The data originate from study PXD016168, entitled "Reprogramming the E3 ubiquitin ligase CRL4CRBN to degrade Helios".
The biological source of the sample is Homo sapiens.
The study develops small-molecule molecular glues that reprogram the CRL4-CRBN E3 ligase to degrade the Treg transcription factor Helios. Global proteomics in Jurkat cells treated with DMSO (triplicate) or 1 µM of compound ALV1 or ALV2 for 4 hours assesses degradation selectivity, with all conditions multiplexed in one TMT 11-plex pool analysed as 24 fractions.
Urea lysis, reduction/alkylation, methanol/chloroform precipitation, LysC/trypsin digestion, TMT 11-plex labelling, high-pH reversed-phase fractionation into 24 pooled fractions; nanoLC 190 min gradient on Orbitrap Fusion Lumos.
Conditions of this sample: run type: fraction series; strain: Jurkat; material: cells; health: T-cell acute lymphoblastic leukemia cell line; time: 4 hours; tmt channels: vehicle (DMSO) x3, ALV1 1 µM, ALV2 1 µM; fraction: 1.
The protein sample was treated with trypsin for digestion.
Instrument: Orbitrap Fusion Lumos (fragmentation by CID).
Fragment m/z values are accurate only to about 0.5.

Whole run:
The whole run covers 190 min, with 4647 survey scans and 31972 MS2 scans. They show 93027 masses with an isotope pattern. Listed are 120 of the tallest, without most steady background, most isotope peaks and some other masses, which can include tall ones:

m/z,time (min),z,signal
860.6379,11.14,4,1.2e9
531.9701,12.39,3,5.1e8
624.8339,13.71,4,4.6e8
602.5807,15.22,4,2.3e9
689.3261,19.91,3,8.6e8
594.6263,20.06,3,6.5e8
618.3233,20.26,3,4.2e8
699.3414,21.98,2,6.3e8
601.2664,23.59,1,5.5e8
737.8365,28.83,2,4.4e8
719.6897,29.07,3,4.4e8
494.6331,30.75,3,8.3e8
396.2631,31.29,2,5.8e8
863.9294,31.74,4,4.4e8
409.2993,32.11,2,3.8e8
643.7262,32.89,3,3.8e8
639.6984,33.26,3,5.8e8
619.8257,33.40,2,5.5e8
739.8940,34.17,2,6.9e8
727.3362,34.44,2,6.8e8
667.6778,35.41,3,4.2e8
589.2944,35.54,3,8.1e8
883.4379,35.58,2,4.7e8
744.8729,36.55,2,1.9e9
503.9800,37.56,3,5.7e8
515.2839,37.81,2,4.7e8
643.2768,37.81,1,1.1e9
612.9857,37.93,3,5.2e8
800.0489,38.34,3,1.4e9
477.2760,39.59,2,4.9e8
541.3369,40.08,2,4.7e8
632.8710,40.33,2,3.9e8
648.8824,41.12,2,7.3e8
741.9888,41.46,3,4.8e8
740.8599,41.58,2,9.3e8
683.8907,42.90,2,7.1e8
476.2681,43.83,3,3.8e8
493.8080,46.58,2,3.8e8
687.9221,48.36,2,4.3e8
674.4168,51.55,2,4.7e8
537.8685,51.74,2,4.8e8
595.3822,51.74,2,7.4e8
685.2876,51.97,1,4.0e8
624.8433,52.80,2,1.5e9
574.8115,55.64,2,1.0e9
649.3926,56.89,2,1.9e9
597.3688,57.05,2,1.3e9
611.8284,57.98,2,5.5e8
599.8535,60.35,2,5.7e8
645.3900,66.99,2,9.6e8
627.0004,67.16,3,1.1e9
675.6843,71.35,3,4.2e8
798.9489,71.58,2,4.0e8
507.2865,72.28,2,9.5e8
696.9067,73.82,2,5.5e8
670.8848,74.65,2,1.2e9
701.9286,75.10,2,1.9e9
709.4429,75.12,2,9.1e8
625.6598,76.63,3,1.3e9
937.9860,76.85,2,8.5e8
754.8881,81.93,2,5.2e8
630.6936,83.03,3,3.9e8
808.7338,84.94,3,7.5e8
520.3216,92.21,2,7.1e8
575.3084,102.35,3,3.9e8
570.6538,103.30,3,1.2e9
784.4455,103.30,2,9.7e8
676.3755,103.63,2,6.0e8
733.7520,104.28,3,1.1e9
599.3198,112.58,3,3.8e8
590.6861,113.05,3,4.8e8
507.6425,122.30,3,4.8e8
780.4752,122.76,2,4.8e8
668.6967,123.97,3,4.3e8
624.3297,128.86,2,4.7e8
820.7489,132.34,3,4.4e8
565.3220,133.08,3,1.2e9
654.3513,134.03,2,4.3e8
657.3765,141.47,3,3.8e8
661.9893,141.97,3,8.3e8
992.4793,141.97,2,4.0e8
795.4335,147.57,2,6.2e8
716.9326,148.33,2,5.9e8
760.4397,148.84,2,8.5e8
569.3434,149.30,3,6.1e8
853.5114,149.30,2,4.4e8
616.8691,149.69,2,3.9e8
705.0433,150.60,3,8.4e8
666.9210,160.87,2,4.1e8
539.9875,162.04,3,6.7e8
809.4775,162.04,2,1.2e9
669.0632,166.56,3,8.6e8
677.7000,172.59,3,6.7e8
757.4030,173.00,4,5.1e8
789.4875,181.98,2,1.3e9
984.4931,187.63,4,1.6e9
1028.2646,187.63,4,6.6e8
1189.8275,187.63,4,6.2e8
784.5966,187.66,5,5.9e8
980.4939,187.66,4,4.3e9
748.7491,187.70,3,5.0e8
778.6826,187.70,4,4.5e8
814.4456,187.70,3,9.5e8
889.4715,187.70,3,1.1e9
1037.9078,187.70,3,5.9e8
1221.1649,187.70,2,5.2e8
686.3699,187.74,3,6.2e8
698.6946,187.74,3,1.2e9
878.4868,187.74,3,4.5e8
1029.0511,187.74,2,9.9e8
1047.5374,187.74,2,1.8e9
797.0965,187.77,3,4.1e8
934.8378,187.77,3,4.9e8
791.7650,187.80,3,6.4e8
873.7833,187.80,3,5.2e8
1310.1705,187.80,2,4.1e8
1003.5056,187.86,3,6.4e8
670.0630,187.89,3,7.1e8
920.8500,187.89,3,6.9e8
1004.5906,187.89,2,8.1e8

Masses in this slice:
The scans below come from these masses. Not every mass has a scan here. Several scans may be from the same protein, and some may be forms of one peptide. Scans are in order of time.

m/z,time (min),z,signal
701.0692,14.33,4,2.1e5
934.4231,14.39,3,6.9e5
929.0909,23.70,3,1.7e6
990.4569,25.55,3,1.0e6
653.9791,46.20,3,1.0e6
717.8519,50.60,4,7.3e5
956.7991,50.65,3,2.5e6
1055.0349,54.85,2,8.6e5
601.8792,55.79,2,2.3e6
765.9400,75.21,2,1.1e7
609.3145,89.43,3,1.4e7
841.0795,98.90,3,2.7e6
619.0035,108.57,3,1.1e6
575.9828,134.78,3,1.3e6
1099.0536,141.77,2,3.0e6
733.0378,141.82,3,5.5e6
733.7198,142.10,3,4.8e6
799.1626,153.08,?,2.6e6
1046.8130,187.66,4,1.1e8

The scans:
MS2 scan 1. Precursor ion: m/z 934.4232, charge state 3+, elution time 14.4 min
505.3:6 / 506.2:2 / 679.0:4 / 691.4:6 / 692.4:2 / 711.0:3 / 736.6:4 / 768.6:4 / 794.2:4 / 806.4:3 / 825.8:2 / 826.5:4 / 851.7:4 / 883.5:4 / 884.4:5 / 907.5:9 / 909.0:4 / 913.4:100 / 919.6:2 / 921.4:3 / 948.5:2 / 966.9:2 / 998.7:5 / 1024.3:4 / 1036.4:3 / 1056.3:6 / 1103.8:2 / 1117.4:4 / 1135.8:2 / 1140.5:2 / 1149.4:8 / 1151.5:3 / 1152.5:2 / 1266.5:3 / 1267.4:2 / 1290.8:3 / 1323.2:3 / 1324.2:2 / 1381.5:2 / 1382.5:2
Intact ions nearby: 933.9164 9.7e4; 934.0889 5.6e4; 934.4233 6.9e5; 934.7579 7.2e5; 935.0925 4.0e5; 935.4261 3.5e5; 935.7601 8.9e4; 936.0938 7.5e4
Potential peptides:
1) [TMT6plex]-SNTPM[Oxidation]GDK[TMT6plex]DDDDDDDADEK[TMT6plex], secure
From: E3 ubiquitin-protein ligase UBR4 (UBR4, Q5T4S7)
Fragment matches: 1149.4: b17 2+; 505.3: y2; 768.6: b10 2+; 883.5: b12 2+; 1036.4: y7; 806.4: y5; 1151.5: y8; 1266.5: y9; 921.4: y6; 711.0: b9 2+; 1152.5: y8 M+1; 1267.4: y9 M+1; 825.8: b11 2+; 948.5: b7; 1382.5: y10 M+1; 1381.5: y10; 506.2: y2 M+1

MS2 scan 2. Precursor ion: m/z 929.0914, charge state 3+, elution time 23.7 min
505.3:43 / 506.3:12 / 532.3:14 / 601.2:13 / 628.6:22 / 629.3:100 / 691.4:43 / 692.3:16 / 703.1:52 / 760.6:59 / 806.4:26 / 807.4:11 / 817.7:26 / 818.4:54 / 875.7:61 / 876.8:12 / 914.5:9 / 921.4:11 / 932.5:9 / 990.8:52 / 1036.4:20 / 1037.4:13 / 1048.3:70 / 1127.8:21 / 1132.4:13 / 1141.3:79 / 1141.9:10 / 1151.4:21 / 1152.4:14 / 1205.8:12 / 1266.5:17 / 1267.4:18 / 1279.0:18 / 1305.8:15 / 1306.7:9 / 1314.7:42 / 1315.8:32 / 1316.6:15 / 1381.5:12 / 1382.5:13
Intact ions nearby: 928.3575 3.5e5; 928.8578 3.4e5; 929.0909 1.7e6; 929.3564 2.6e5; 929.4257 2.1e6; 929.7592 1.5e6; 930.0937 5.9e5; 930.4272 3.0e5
Compared with scan 1, the neutral mass is about 16.00 Da lighter. Recurring here: that scan's y2, y5, y6, y7, y8, y9 and y10. Moved by the same mass, divided by the ion's charge: scan 1's b7 to 932.5, b9 2+ to 703.1, b10 2+ to 760.6, b12 2+ to 875.7, b17 2+ to 1141.3.
Potential peptides:
1) [TMT6plex]-SNTPMGDK[TMT6plex]DDDDDDDADEK[TMT6plex], secure
From: E3 ubiquitin-protein ligase UBR4 (UBR4, Q5T4S7)
Fragment matches: 629.3: b4; 1141.3: b17 2+; 1048.3: b15 2+; 875.7: b12 2+; 760.6: b10 2+; 703.1: b9 2+; 990.8: b14 2+; 691.4: y4; 505.3: y2; 806.4: y5; 817.7: b11 2+ or y18-H2O 3+; 1151.4: y8; 1127.8: y16 2+; 1036.4: y7; 1266.5: y9; 692.3: y4 M+1; 532.3: b3; 1152.4: y8 M+1; 1037.4: y7 M+1; 1205.8: b18 2+; 506.3: y2 M+1; 1381.5: y10; 921.4: y6; 807.4: y5 M+1; 932.5: b7

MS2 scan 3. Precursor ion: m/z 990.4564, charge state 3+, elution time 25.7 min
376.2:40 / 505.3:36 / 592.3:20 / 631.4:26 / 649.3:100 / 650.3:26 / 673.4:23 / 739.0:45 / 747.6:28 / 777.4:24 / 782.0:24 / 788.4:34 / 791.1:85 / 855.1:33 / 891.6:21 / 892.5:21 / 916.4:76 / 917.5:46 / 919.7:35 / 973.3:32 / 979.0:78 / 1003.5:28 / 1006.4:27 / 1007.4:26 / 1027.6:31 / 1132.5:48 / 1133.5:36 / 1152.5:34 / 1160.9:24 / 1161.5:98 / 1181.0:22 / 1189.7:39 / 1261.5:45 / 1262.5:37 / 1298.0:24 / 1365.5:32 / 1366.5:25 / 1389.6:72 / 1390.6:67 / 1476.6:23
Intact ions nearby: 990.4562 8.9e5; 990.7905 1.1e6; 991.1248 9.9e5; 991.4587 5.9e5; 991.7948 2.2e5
Potential peptides:
1) [TMT6plex]-ALTSADGASEEQSQNDEDN[Deamidated]QGSEK[TMT6plex], favoured
2) [TMT6plex]-ALTSADGASEEQSQN[Deamidated]DEDNQGSEK[TMT6plex], outside chance
From: Small ribosomal subunit protein mS27 (MRPS27, Q92552)
Fragment matches, taking the likeliest candidate: 649.3: y4; 1161.5: b20 2+; 791.1: y12 2+; 916.4: b8; 1389.6: b12; 1390.6: b12 M+1; 1132.5: b10; 739.0: b13 2+; 1261.5: b11; 376.2: y1; 1189.7: b21 2+; 1262.5: b11 M+1; 1133.5: b10 M+1; 505.3: y2; 919.7: y14 2+; 788.4: b6; 855.1: y13 2+; 1365.5: y10; 1027.6: y16 2+; 1003.5: b9; 747.6: y11 2+; 1007.4: y7; 631.4: y4-H2O or b11 2+; 650.3: y4 M+1; 1366.5: y10 M+1; 1298.0: b23 2+; 782.0: y12-H2O 2+; 777.4: y5; 673.4: b5; 1476.6: b13 or y11-NH3; 1181.0: b21-H2O 2+ or b21-NH3 2+; 592.3: y3

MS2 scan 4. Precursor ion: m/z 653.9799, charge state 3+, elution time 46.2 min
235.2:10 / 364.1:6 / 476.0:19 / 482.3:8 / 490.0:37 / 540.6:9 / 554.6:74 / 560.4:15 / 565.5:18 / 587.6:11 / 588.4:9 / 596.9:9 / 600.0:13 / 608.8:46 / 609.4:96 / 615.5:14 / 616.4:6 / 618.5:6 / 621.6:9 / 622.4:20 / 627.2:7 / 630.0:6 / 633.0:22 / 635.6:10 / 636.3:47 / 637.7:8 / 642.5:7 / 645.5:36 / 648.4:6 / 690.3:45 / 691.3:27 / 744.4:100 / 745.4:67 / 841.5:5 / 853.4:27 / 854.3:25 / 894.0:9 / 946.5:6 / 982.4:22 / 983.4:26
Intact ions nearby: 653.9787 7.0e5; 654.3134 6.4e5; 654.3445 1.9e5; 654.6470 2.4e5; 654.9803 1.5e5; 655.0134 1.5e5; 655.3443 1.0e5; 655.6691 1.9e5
Potential peptides:
1) [TMT6plex]-AQWEPHEYPASMER, probable
From: WD repeat-containing protein 81 (WDR81, Q562E7)
Fragment matches: 744.4: b4; 554.6: b7 2+; 608.8: y10 2+; 690.3: y6; 490.0: b6 2+; 853.4: y7; 982.4: y8; 560.4: y9 2+; 615.5: b3; 616.4: b3 M+1; 841.5: b5

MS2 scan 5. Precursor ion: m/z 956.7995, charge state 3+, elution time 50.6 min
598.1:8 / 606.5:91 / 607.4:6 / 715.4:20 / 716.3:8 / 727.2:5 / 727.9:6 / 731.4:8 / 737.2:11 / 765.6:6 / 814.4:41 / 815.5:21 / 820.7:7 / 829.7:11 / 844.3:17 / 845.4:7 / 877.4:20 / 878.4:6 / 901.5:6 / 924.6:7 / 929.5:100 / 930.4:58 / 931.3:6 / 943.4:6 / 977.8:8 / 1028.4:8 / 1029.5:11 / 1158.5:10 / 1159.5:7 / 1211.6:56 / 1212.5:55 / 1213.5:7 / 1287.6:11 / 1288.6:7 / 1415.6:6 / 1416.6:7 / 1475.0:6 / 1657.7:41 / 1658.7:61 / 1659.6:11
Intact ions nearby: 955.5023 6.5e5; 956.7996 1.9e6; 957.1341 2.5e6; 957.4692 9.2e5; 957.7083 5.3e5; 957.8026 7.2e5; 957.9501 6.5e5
Potential peptides:
1) [TMT6plex]-DEAGIVSQEEQGGQPGQPTGQEELR, probable
From: WD repeat-containing protein 81 (WDR81, Q562E7)
Fragment matches: 929.5: y8; 606.5: y11 2+; 930.4: y8 M+1; 1211.6: y11; 1657.7: b14; 814.4: b6; 815.5: b6 M+1; 715.4: b5; 737.2: b12 2+; 1029.5: b8; 1287.6: b10; 829.7: b14 2+; 1158.5: b9; 731.4: y6; 716.3: b5 M+1; 1288.6: b10 M+1; 1159.5: b9 M+1; 765.6: b13 2+; 1415.6: b11; 901.5: b7; 727.2: y14 2+

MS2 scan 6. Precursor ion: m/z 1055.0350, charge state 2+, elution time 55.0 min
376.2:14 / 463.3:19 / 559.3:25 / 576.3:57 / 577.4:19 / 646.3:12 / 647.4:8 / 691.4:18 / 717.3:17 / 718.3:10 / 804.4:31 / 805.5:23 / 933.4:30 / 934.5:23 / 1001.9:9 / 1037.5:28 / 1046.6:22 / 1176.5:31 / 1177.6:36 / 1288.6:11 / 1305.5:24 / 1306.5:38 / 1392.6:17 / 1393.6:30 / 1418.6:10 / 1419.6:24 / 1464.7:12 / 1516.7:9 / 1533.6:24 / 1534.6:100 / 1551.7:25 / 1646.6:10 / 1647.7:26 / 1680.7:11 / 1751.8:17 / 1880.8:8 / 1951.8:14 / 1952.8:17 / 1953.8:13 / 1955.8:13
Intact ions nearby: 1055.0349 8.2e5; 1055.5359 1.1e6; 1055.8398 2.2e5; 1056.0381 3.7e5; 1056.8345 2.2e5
Potential peptides:
1) [TMT6plex]-EAESASENEEIDISK[TMT6plex], secure
From: Protein furry homolog-like (FRYL, O94915)
Fragment matches: 576.3: y3; 804.4: y5; 1176.5: y8; 933.4: y6; 559.3: b3; 1305.5: b10; 1533.6: b12; 463.3: y2; 577.4: y3 M+1; 691.4: y4; 717.3: b5; 1392.6: y10; 376.2: y1; 646.3: b4; 1288.6: y9-NH3; 718.3: b5 M+1; 1646.6: b13; 1418.6: b11; 1516.7: b12-NH3

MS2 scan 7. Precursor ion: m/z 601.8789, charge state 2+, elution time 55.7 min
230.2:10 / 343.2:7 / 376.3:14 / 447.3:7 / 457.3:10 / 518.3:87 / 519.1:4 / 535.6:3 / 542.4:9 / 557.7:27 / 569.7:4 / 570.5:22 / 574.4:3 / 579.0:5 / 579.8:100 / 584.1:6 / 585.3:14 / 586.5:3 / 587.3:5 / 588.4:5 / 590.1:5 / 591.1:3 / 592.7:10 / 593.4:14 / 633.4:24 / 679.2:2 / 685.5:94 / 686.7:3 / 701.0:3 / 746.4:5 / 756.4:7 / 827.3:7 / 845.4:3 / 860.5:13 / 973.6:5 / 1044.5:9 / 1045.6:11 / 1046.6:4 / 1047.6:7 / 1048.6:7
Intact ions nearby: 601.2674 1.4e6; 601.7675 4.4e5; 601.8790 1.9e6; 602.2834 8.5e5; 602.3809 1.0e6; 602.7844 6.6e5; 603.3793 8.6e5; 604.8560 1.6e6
Potential peptides:
1) [TMT6plex]-LNIN[Deamidated]AAK[TMT6plex], secure
From: Adenosine deaminase (ADA, P00813)
Fragment matches: 685.5: b4; 518.3: y3; 633.4: y4; 570.5: b3; 376.3: y1; 860.5: y6; 457.3: b2; 592.7: precursor-H2O 2+; 542.4: a3; 447.3: y2; 756.4: b5; 343.2: b1; 827.3: b6; 746.4: y5

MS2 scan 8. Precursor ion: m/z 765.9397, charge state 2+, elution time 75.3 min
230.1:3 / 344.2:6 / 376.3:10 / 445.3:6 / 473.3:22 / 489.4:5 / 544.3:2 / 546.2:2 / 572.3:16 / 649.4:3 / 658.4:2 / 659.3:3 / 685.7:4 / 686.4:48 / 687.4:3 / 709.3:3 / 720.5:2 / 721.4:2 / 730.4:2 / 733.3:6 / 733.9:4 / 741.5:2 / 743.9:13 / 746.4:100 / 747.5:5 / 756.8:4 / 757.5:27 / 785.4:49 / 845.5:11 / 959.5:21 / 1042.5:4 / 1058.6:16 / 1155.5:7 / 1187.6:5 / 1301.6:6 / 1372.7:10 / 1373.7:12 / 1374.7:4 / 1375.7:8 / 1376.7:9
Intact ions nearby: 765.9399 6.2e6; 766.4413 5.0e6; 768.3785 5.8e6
Potential peptides:
1) [TMT6plex]-NEVNVPC[Carbamidomethyl]LK[TMT6plex], secure
From: Protein furry homolog-like (FRYL, O94915)
Fragment matches: 746.4: y4; 785.4: b5; 686.4: b4; 473.3: b2; 959.5: y6; 1058.6: y7; 572.3: b3; 845.5: y5; 376.3: y1; 1155.5: b8; 445.3: a2; 344.2: b1; 747.5: y4 M+1; 1187.6: y8; 489.4: y2; 1042.5: b7; 687.4: b4 M+1; 649.4: y3; 544.3: a3; 658.4: a4

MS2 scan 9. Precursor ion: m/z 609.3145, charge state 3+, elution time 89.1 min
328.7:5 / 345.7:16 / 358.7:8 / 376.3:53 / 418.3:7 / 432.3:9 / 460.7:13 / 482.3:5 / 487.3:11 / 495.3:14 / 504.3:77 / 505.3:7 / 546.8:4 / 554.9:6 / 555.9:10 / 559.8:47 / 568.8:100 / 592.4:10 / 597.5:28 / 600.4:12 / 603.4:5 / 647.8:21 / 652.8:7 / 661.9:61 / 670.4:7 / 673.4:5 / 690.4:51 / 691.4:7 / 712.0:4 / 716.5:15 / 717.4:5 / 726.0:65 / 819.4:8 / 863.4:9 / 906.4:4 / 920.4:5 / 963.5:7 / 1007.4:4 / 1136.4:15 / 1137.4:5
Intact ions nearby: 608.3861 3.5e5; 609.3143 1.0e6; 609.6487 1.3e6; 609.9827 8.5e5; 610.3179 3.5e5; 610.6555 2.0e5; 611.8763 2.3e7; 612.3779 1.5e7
Potential peptides:
1) [TMT6plex]-DHSFFGSEWQK[TMT6plex], secure
From: Src kinase-associated phosphoprotein 1 (SKAP1, Q86WV1)
Fragment matches: 568.8: b8 2+; 504.3: y2; 726.0: b10 2+; 661.9: b9 2+; 376.3: y1; 690.4: y3; 559.8: b8-H2O 2+; 345.7: y3 2+; 716.5: b4; 1136.4: b8; 495.3: b7-H2O 2+; 460.7: b6 2+; 487.3: y2-NH3; 555.9: y7 2+; 863.4: b5; 432.3: b5 2+; 819.4: y4; 358.7: b4 2+; 652.8: b9-H2O 2+; 963.5: y6; 505.3: y2 M+1; 691.4: y3 M+1; 603.4: precursor-H2O 3+; 717.4: b4 M+1; 1137.4: b8 M+1; 920.4: b6; 906.4: y5; 1007.4: b7; 546.8: y7-H2O 2+

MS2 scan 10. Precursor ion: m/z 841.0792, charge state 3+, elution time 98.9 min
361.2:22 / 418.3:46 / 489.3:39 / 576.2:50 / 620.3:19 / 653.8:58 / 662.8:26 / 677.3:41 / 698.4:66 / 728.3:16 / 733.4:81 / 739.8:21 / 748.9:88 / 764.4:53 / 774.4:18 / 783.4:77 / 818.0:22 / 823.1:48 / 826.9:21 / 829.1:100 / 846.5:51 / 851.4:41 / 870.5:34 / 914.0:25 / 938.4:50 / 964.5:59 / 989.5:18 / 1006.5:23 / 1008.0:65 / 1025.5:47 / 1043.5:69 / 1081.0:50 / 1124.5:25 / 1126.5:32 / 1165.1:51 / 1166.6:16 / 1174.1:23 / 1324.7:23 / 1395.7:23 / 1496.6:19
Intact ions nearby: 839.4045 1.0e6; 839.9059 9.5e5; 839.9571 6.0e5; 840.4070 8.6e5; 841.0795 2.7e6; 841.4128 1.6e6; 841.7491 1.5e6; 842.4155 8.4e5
Potential peptides:
1) [TMT6plex]-NYLILC[Carbamidomethyl]C[Carbamidomethyl]SAATSSSSTSAGSVR, secure
From: Protein furry homolog-like (FRYL, O94915)
Fragment matches: 748.9: b11 2+; 733.4: b4; 783.4: b12-H2O 2+; 1043.5: b18-H2O 2+; 1008.0: y20 2+; 964.5: b16-H2O 2+; 764.4: y8; 1165.1: b21-H2O 2+; 846.5: b5; 1081.0: b19 2+; 938.4: y10; 576.2: y6; 1025.5: y11; 418.3: y4; 851.4: y9; 677.3: y7; 489.3: y5; 870.5: b14-H2O 2+; 1126.5: y12; 662.8: b9 2+; 914.0: b15-H2O 2+; 1124.5: b20 2+; 1395.7: b10; 1174.1: b21 2+; 1006.5: b6; 1324.7: b9; 361.2: y3; 826.9: b13-H2O 2+; 739.8: b11-H2O 2+; 1496.6: b11; 620.3: b3; 989.5: b6-NH3; 1166.6: b7

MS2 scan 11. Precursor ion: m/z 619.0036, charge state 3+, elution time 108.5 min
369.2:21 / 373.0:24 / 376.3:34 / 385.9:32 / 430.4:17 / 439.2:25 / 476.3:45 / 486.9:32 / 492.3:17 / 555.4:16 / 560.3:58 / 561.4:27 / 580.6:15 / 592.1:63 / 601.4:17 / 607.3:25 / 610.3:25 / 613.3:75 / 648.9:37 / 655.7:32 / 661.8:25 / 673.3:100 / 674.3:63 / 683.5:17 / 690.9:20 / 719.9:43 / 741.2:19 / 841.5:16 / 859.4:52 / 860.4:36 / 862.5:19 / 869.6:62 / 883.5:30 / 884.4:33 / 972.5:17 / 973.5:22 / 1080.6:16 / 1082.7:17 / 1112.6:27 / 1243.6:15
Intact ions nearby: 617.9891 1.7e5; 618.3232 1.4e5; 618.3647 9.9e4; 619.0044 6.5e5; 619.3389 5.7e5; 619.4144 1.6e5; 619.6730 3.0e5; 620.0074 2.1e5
Potential peptides:
1) [TMT6plex]-NTDLPLLDMHTVTR, secure
From: GRIP and coiled-coil domain-containing protein 2 (GCC2, Q8IWJ2)
Fragment matches: 673.3: b4; 613.3: y5; 592.1: y10 2+; 560.3: b3; 859.4: y7; 476.3: y4; 860.4: y7 M+1; 486.9: y8 2+; 385.9: b5 2+; 883.5: b6; 561.4: b3 M+1; 373.0: y6 2+; 741.2: b11 2+; 972.5: y8; 430.4: y7 2+

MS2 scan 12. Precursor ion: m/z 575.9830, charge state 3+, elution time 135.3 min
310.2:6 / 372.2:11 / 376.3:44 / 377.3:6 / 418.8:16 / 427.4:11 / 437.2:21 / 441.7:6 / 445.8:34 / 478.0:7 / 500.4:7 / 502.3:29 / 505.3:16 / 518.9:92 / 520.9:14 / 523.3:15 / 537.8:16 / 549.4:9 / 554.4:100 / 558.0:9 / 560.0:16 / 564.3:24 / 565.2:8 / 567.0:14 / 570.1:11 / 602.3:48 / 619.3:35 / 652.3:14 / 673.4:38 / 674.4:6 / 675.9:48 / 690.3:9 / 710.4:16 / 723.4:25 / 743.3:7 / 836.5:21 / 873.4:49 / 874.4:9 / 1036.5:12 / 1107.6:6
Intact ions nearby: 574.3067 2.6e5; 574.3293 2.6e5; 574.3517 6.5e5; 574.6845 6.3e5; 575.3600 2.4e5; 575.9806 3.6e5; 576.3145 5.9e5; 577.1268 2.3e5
Potential peptides:
1) [TMT6plex]-GLFYYYANEK[TMT6plex], secure
From: Src kinase-associated phosphoprotein 1 (SKAP1, Q86WV1)
Fragment matches: 554.4: b7 2+; 518.9: b6 2+; 873.4: b5; 602.3: b8-H2O 2+ or y3-NH3; 675.9: b9 2+; 376.3: y1; 673.4: y4-NH3; 619.3: y3; 437.2: b5 2+; 710.4: b4; 505.3: y2; 1036.5: b6; 372.2: a2; 427.4: y5 2+; 570.1: precursor-H2O 3+; 874.4: b5 M+1; 690.3: y4; 377.3: y1 M+1; 674.4: y4-NH3 M+1; 1107.6: b7; 310.2: y3 2+

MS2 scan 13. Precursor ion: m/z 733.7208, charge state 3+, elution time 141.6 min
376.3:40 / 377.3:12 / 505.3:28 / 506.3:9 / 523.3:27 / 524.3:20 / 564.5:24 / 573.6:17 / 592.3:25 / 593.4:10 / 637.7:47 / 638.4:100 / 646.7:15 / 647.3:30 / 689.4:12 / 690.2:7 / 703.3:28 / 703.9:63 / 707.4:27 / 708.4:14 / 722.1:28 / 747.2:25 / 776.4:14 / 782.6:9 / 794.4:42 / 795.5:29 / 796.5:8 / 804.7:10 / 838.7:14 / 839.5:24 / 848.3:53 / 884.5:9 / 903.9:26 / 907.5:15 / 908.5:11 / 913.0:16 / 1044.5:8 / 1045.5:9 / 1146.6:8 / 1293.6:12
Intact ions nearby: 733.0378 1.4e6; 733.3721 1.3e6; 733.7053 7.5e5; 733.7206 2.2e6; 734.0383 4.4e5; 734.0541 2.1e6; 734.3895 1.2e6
Potential peptides:
1) [TMT6plex]-EISELNETFLSDSEK[TMT6plex], secure
From: GRIP and coiled-coil domain-containing protein 2 (GCC2, Q8IWJ2)
Fragment matches: 848.3: b13 2+; 637.7: b9-H2O 2+; 794.4: y5; 376.3: y1; 703.3: b10 2+; 505.3: y2; 707.4: y4; 592.3: y3; 564.5: b8-H2O 2+; 573.6: b8 2+; 646.7: b9 2+; 907.5: y6; 776.4: y5-H2O; 708.4: y4 M+1; 377.3: y1 M+1; 689.4: y4-H2O; 908.5: y6 M+1; 593.4: y3 M+1; 804.7: b12 2+; 506.3: y2 M+1; 1044.5: b7

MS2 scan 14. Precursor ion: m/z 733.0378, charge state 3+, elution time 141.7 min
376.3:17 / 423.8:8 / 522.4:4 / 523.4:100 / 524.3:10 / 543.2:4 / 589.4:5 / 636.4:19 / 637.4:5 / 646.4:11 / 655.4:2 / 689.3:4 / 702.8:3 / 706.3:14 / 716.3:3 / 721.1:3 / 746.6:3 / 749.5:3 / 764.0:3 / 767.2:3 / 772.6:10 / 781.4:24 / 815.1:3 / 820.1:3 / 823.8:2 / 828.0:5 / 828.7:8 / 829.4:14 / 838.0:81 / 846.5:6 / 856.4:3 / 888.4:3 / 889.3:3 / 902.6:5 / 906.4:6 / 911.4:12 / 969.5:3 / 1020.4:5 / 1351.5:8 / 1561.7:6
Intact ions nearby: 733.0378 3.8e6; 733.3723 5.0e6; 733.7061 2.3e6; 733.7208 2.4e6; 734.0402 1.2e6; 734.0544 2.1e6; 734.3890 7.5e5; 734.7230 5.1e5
Potential peptides:
1) NDQANYSLNTDDPLIFK[TMT6plex], secure
From: Adenosine deaminase (ADA, P00813)
Fragment matches: 523.4: y2; 838.0: b15 2+; 781.4: b14 2+; 636.4: y3; 376.3: y1; 829.4: b15-H2O 2+ or b15-NH3 2+; 706.3: b6; 911.4: b16 2+; 646.4: y9 2+; 772.6: b14-H2O 2+; 524.3: y2 M+1; 423.8: y5 2+; 1351.5: b12; 1561.7: b14; 906.4: b8; 846.5: y5; 589.4: y8 2+; 1020.4: b9; 902.6: b16-H2O 2+; 828.0: y12 2+; 543.2: b5; 689.3: b6-NH3; 889.3: b8-NH3; 702.8: y10 2+; 746.6: y11 2+; 749.5: y4; 888.4: b8-H2O

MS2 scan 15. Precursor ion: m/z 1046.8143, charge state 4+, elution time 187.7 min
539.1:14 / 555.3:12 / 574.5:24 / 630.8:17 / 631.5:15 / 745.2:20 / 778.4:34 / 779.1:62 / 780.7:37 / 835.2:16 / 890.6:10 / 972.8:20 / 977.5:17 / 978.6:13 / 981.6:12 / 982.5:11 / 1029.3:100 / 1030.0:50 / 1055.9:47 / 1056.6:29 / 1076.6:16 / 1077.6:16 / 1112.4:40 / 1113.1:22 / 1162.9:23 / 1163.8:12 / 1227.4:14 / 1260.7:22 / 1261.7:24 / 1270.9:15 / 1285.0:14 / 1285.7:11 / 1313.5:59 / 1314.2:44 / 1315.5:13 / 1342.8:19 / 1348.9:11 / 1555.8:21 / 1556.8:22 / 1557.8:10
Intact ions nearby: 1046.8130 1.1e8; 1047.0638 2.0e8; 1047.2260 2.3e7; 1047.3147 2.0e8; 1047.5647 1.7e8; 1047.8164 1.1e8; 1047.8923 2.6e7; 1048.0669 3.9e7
Potential peptides:
1) [TMT6plex]-YQQQTVVAIDLAGDETIPGSSLLPGHVQAYQEAVK[TMT6plex], probable
From: Adenosine deaminase (ADA, P00813)
Fragment matches: 1029.3: b17-H2O 2+; 1313.5: y23 2+; 1055.9: y18 2+; 1112.4: y19 2+; 780.7: b12 2+; 778.4: y12 2+; 574.5: b8 2+ or y8-H2O 2+; 1162.9: y20 2+; 1260.7: b9; 1556.8: y12 M+1; 1555.8: y12; 977.5: b6; 630.8: b9 2+; 835.2: y13 2+; 1077.6: b18-H2O 2+; 1076.6: b7; 1285.0: y22 2+; 1227.4: y21 2+; 978.6: b6 M+1; 1315.5: b23 2+; 981.6: b16 2+; 1348.9: y24 2+

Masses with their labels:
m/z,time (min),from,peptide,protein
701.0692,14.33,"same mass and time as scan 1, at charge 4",[TMT6plex]-SNTPM[Oxidation]GDK[TMT6plex]DDDDDDDADEK[TMT6plex],UBR4
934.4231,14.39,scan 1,[TMT6plex]-SNTPM[Oxidation]GDK[TMT6plex]DDDDDDDADEK[TMT6plex],UBR4
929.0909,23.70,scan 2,[TMT6plex]-SNTPMGDK[TMT6plex]DDDDDDDADEK[TMT6plex],UBR4
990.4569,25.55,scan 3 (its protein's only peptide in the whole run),[TMT6plex]-ALTSADGASEEQSQNDEDN[Deamidated]QGSEK[TMT6plex] (site uncertain),MRPS27 (rests on one peptide)
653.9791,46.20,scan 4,[TMT6plex]-AQWEPHEYPASMER,WDR81
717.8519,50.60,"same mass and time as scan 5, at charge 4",[TMT6plex]-DEAGIVSQEEQGGQPGQPTGQEELR,WDR81
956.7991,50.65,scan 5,[TMT6plex]-DEAGIVSQEEQGGQPGQPTGQEELR,WDR81
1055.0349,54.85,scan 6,[TMT6plex]-EAESASENEEIDISK[TMT6plex],FRYL
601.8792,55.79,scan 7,[TMT6plex]-LNIN[Deamidated]AAK[TMT6plex],ADA
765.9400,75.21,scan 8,[TMT6plex]-NEVNVPC[Carbamidomethyl]LK[TMT6plex],FRYL
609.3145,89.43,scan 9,[TMT6plex]-DHSFFGSEWQK[TMT6plex],SKAP1
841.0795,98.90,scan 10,[TMT6plex]-NYLILC[Carbamidomethyl]C[Carbamidomethyl]SAATSSSSTSAGSVR,FRYL
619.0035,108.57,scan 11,[TMT6plex]-NTDLPLLDMHTVTR,GCC2
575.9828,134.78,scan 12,[TMT6plex]-GLFYYYANEK[TMT6plex],SKAP1
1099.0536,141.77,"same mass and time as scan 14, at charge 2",NDQANYSLNTDDPLIFK[TMT6plex],ADA
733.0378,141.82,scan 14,NDQANYSLNTDDPLIFK[TMT6plex],ADA
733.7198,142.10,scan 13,[TMT6plex]-EISELNETFLSDSEK[TMT6plex],GCC2
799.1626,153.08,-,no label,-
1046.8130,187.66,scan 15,[TMT6plex]-YQQQTVVAIDLAGDETIPGSSLLPGHVQAYQEAVK[TMT6plex],ADA

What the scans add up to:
- Scans 4 and 5: 2 peptides of WD repeat-containing protein 81 (WDR81, Q562E7). These scans cover residues 322-346 and 469-482 of its 1941 residues.
- Scans 6, 8 and 10: 3 peptides of Protein furry homolog-like (FRYL, O94915). These scans cover residues 282-290, 866-887 and 2881-2895 of its 3013 residues.
- Scans 7, 14 and 15: 3 peptides of Adenosine deaminase (ADA, P00813). These scans cover residues 172-206, 285-301 and 325-331 of its 363 residues.
- Scans 9 and 12: 2 peptides of Src kinase-associated phosphoprotein 1 (SKAP1, Q86WV1). These scans cover residues 120-130 and 138-147 of its 359 residues.
- Scans 11 and 13: 2 peptides of GRIP and coiled-coil domain-containing protein 2 (GCC2, Q8IWJ2). These scans cover residues 436-450 and 1499-1512 of its 1684 residues.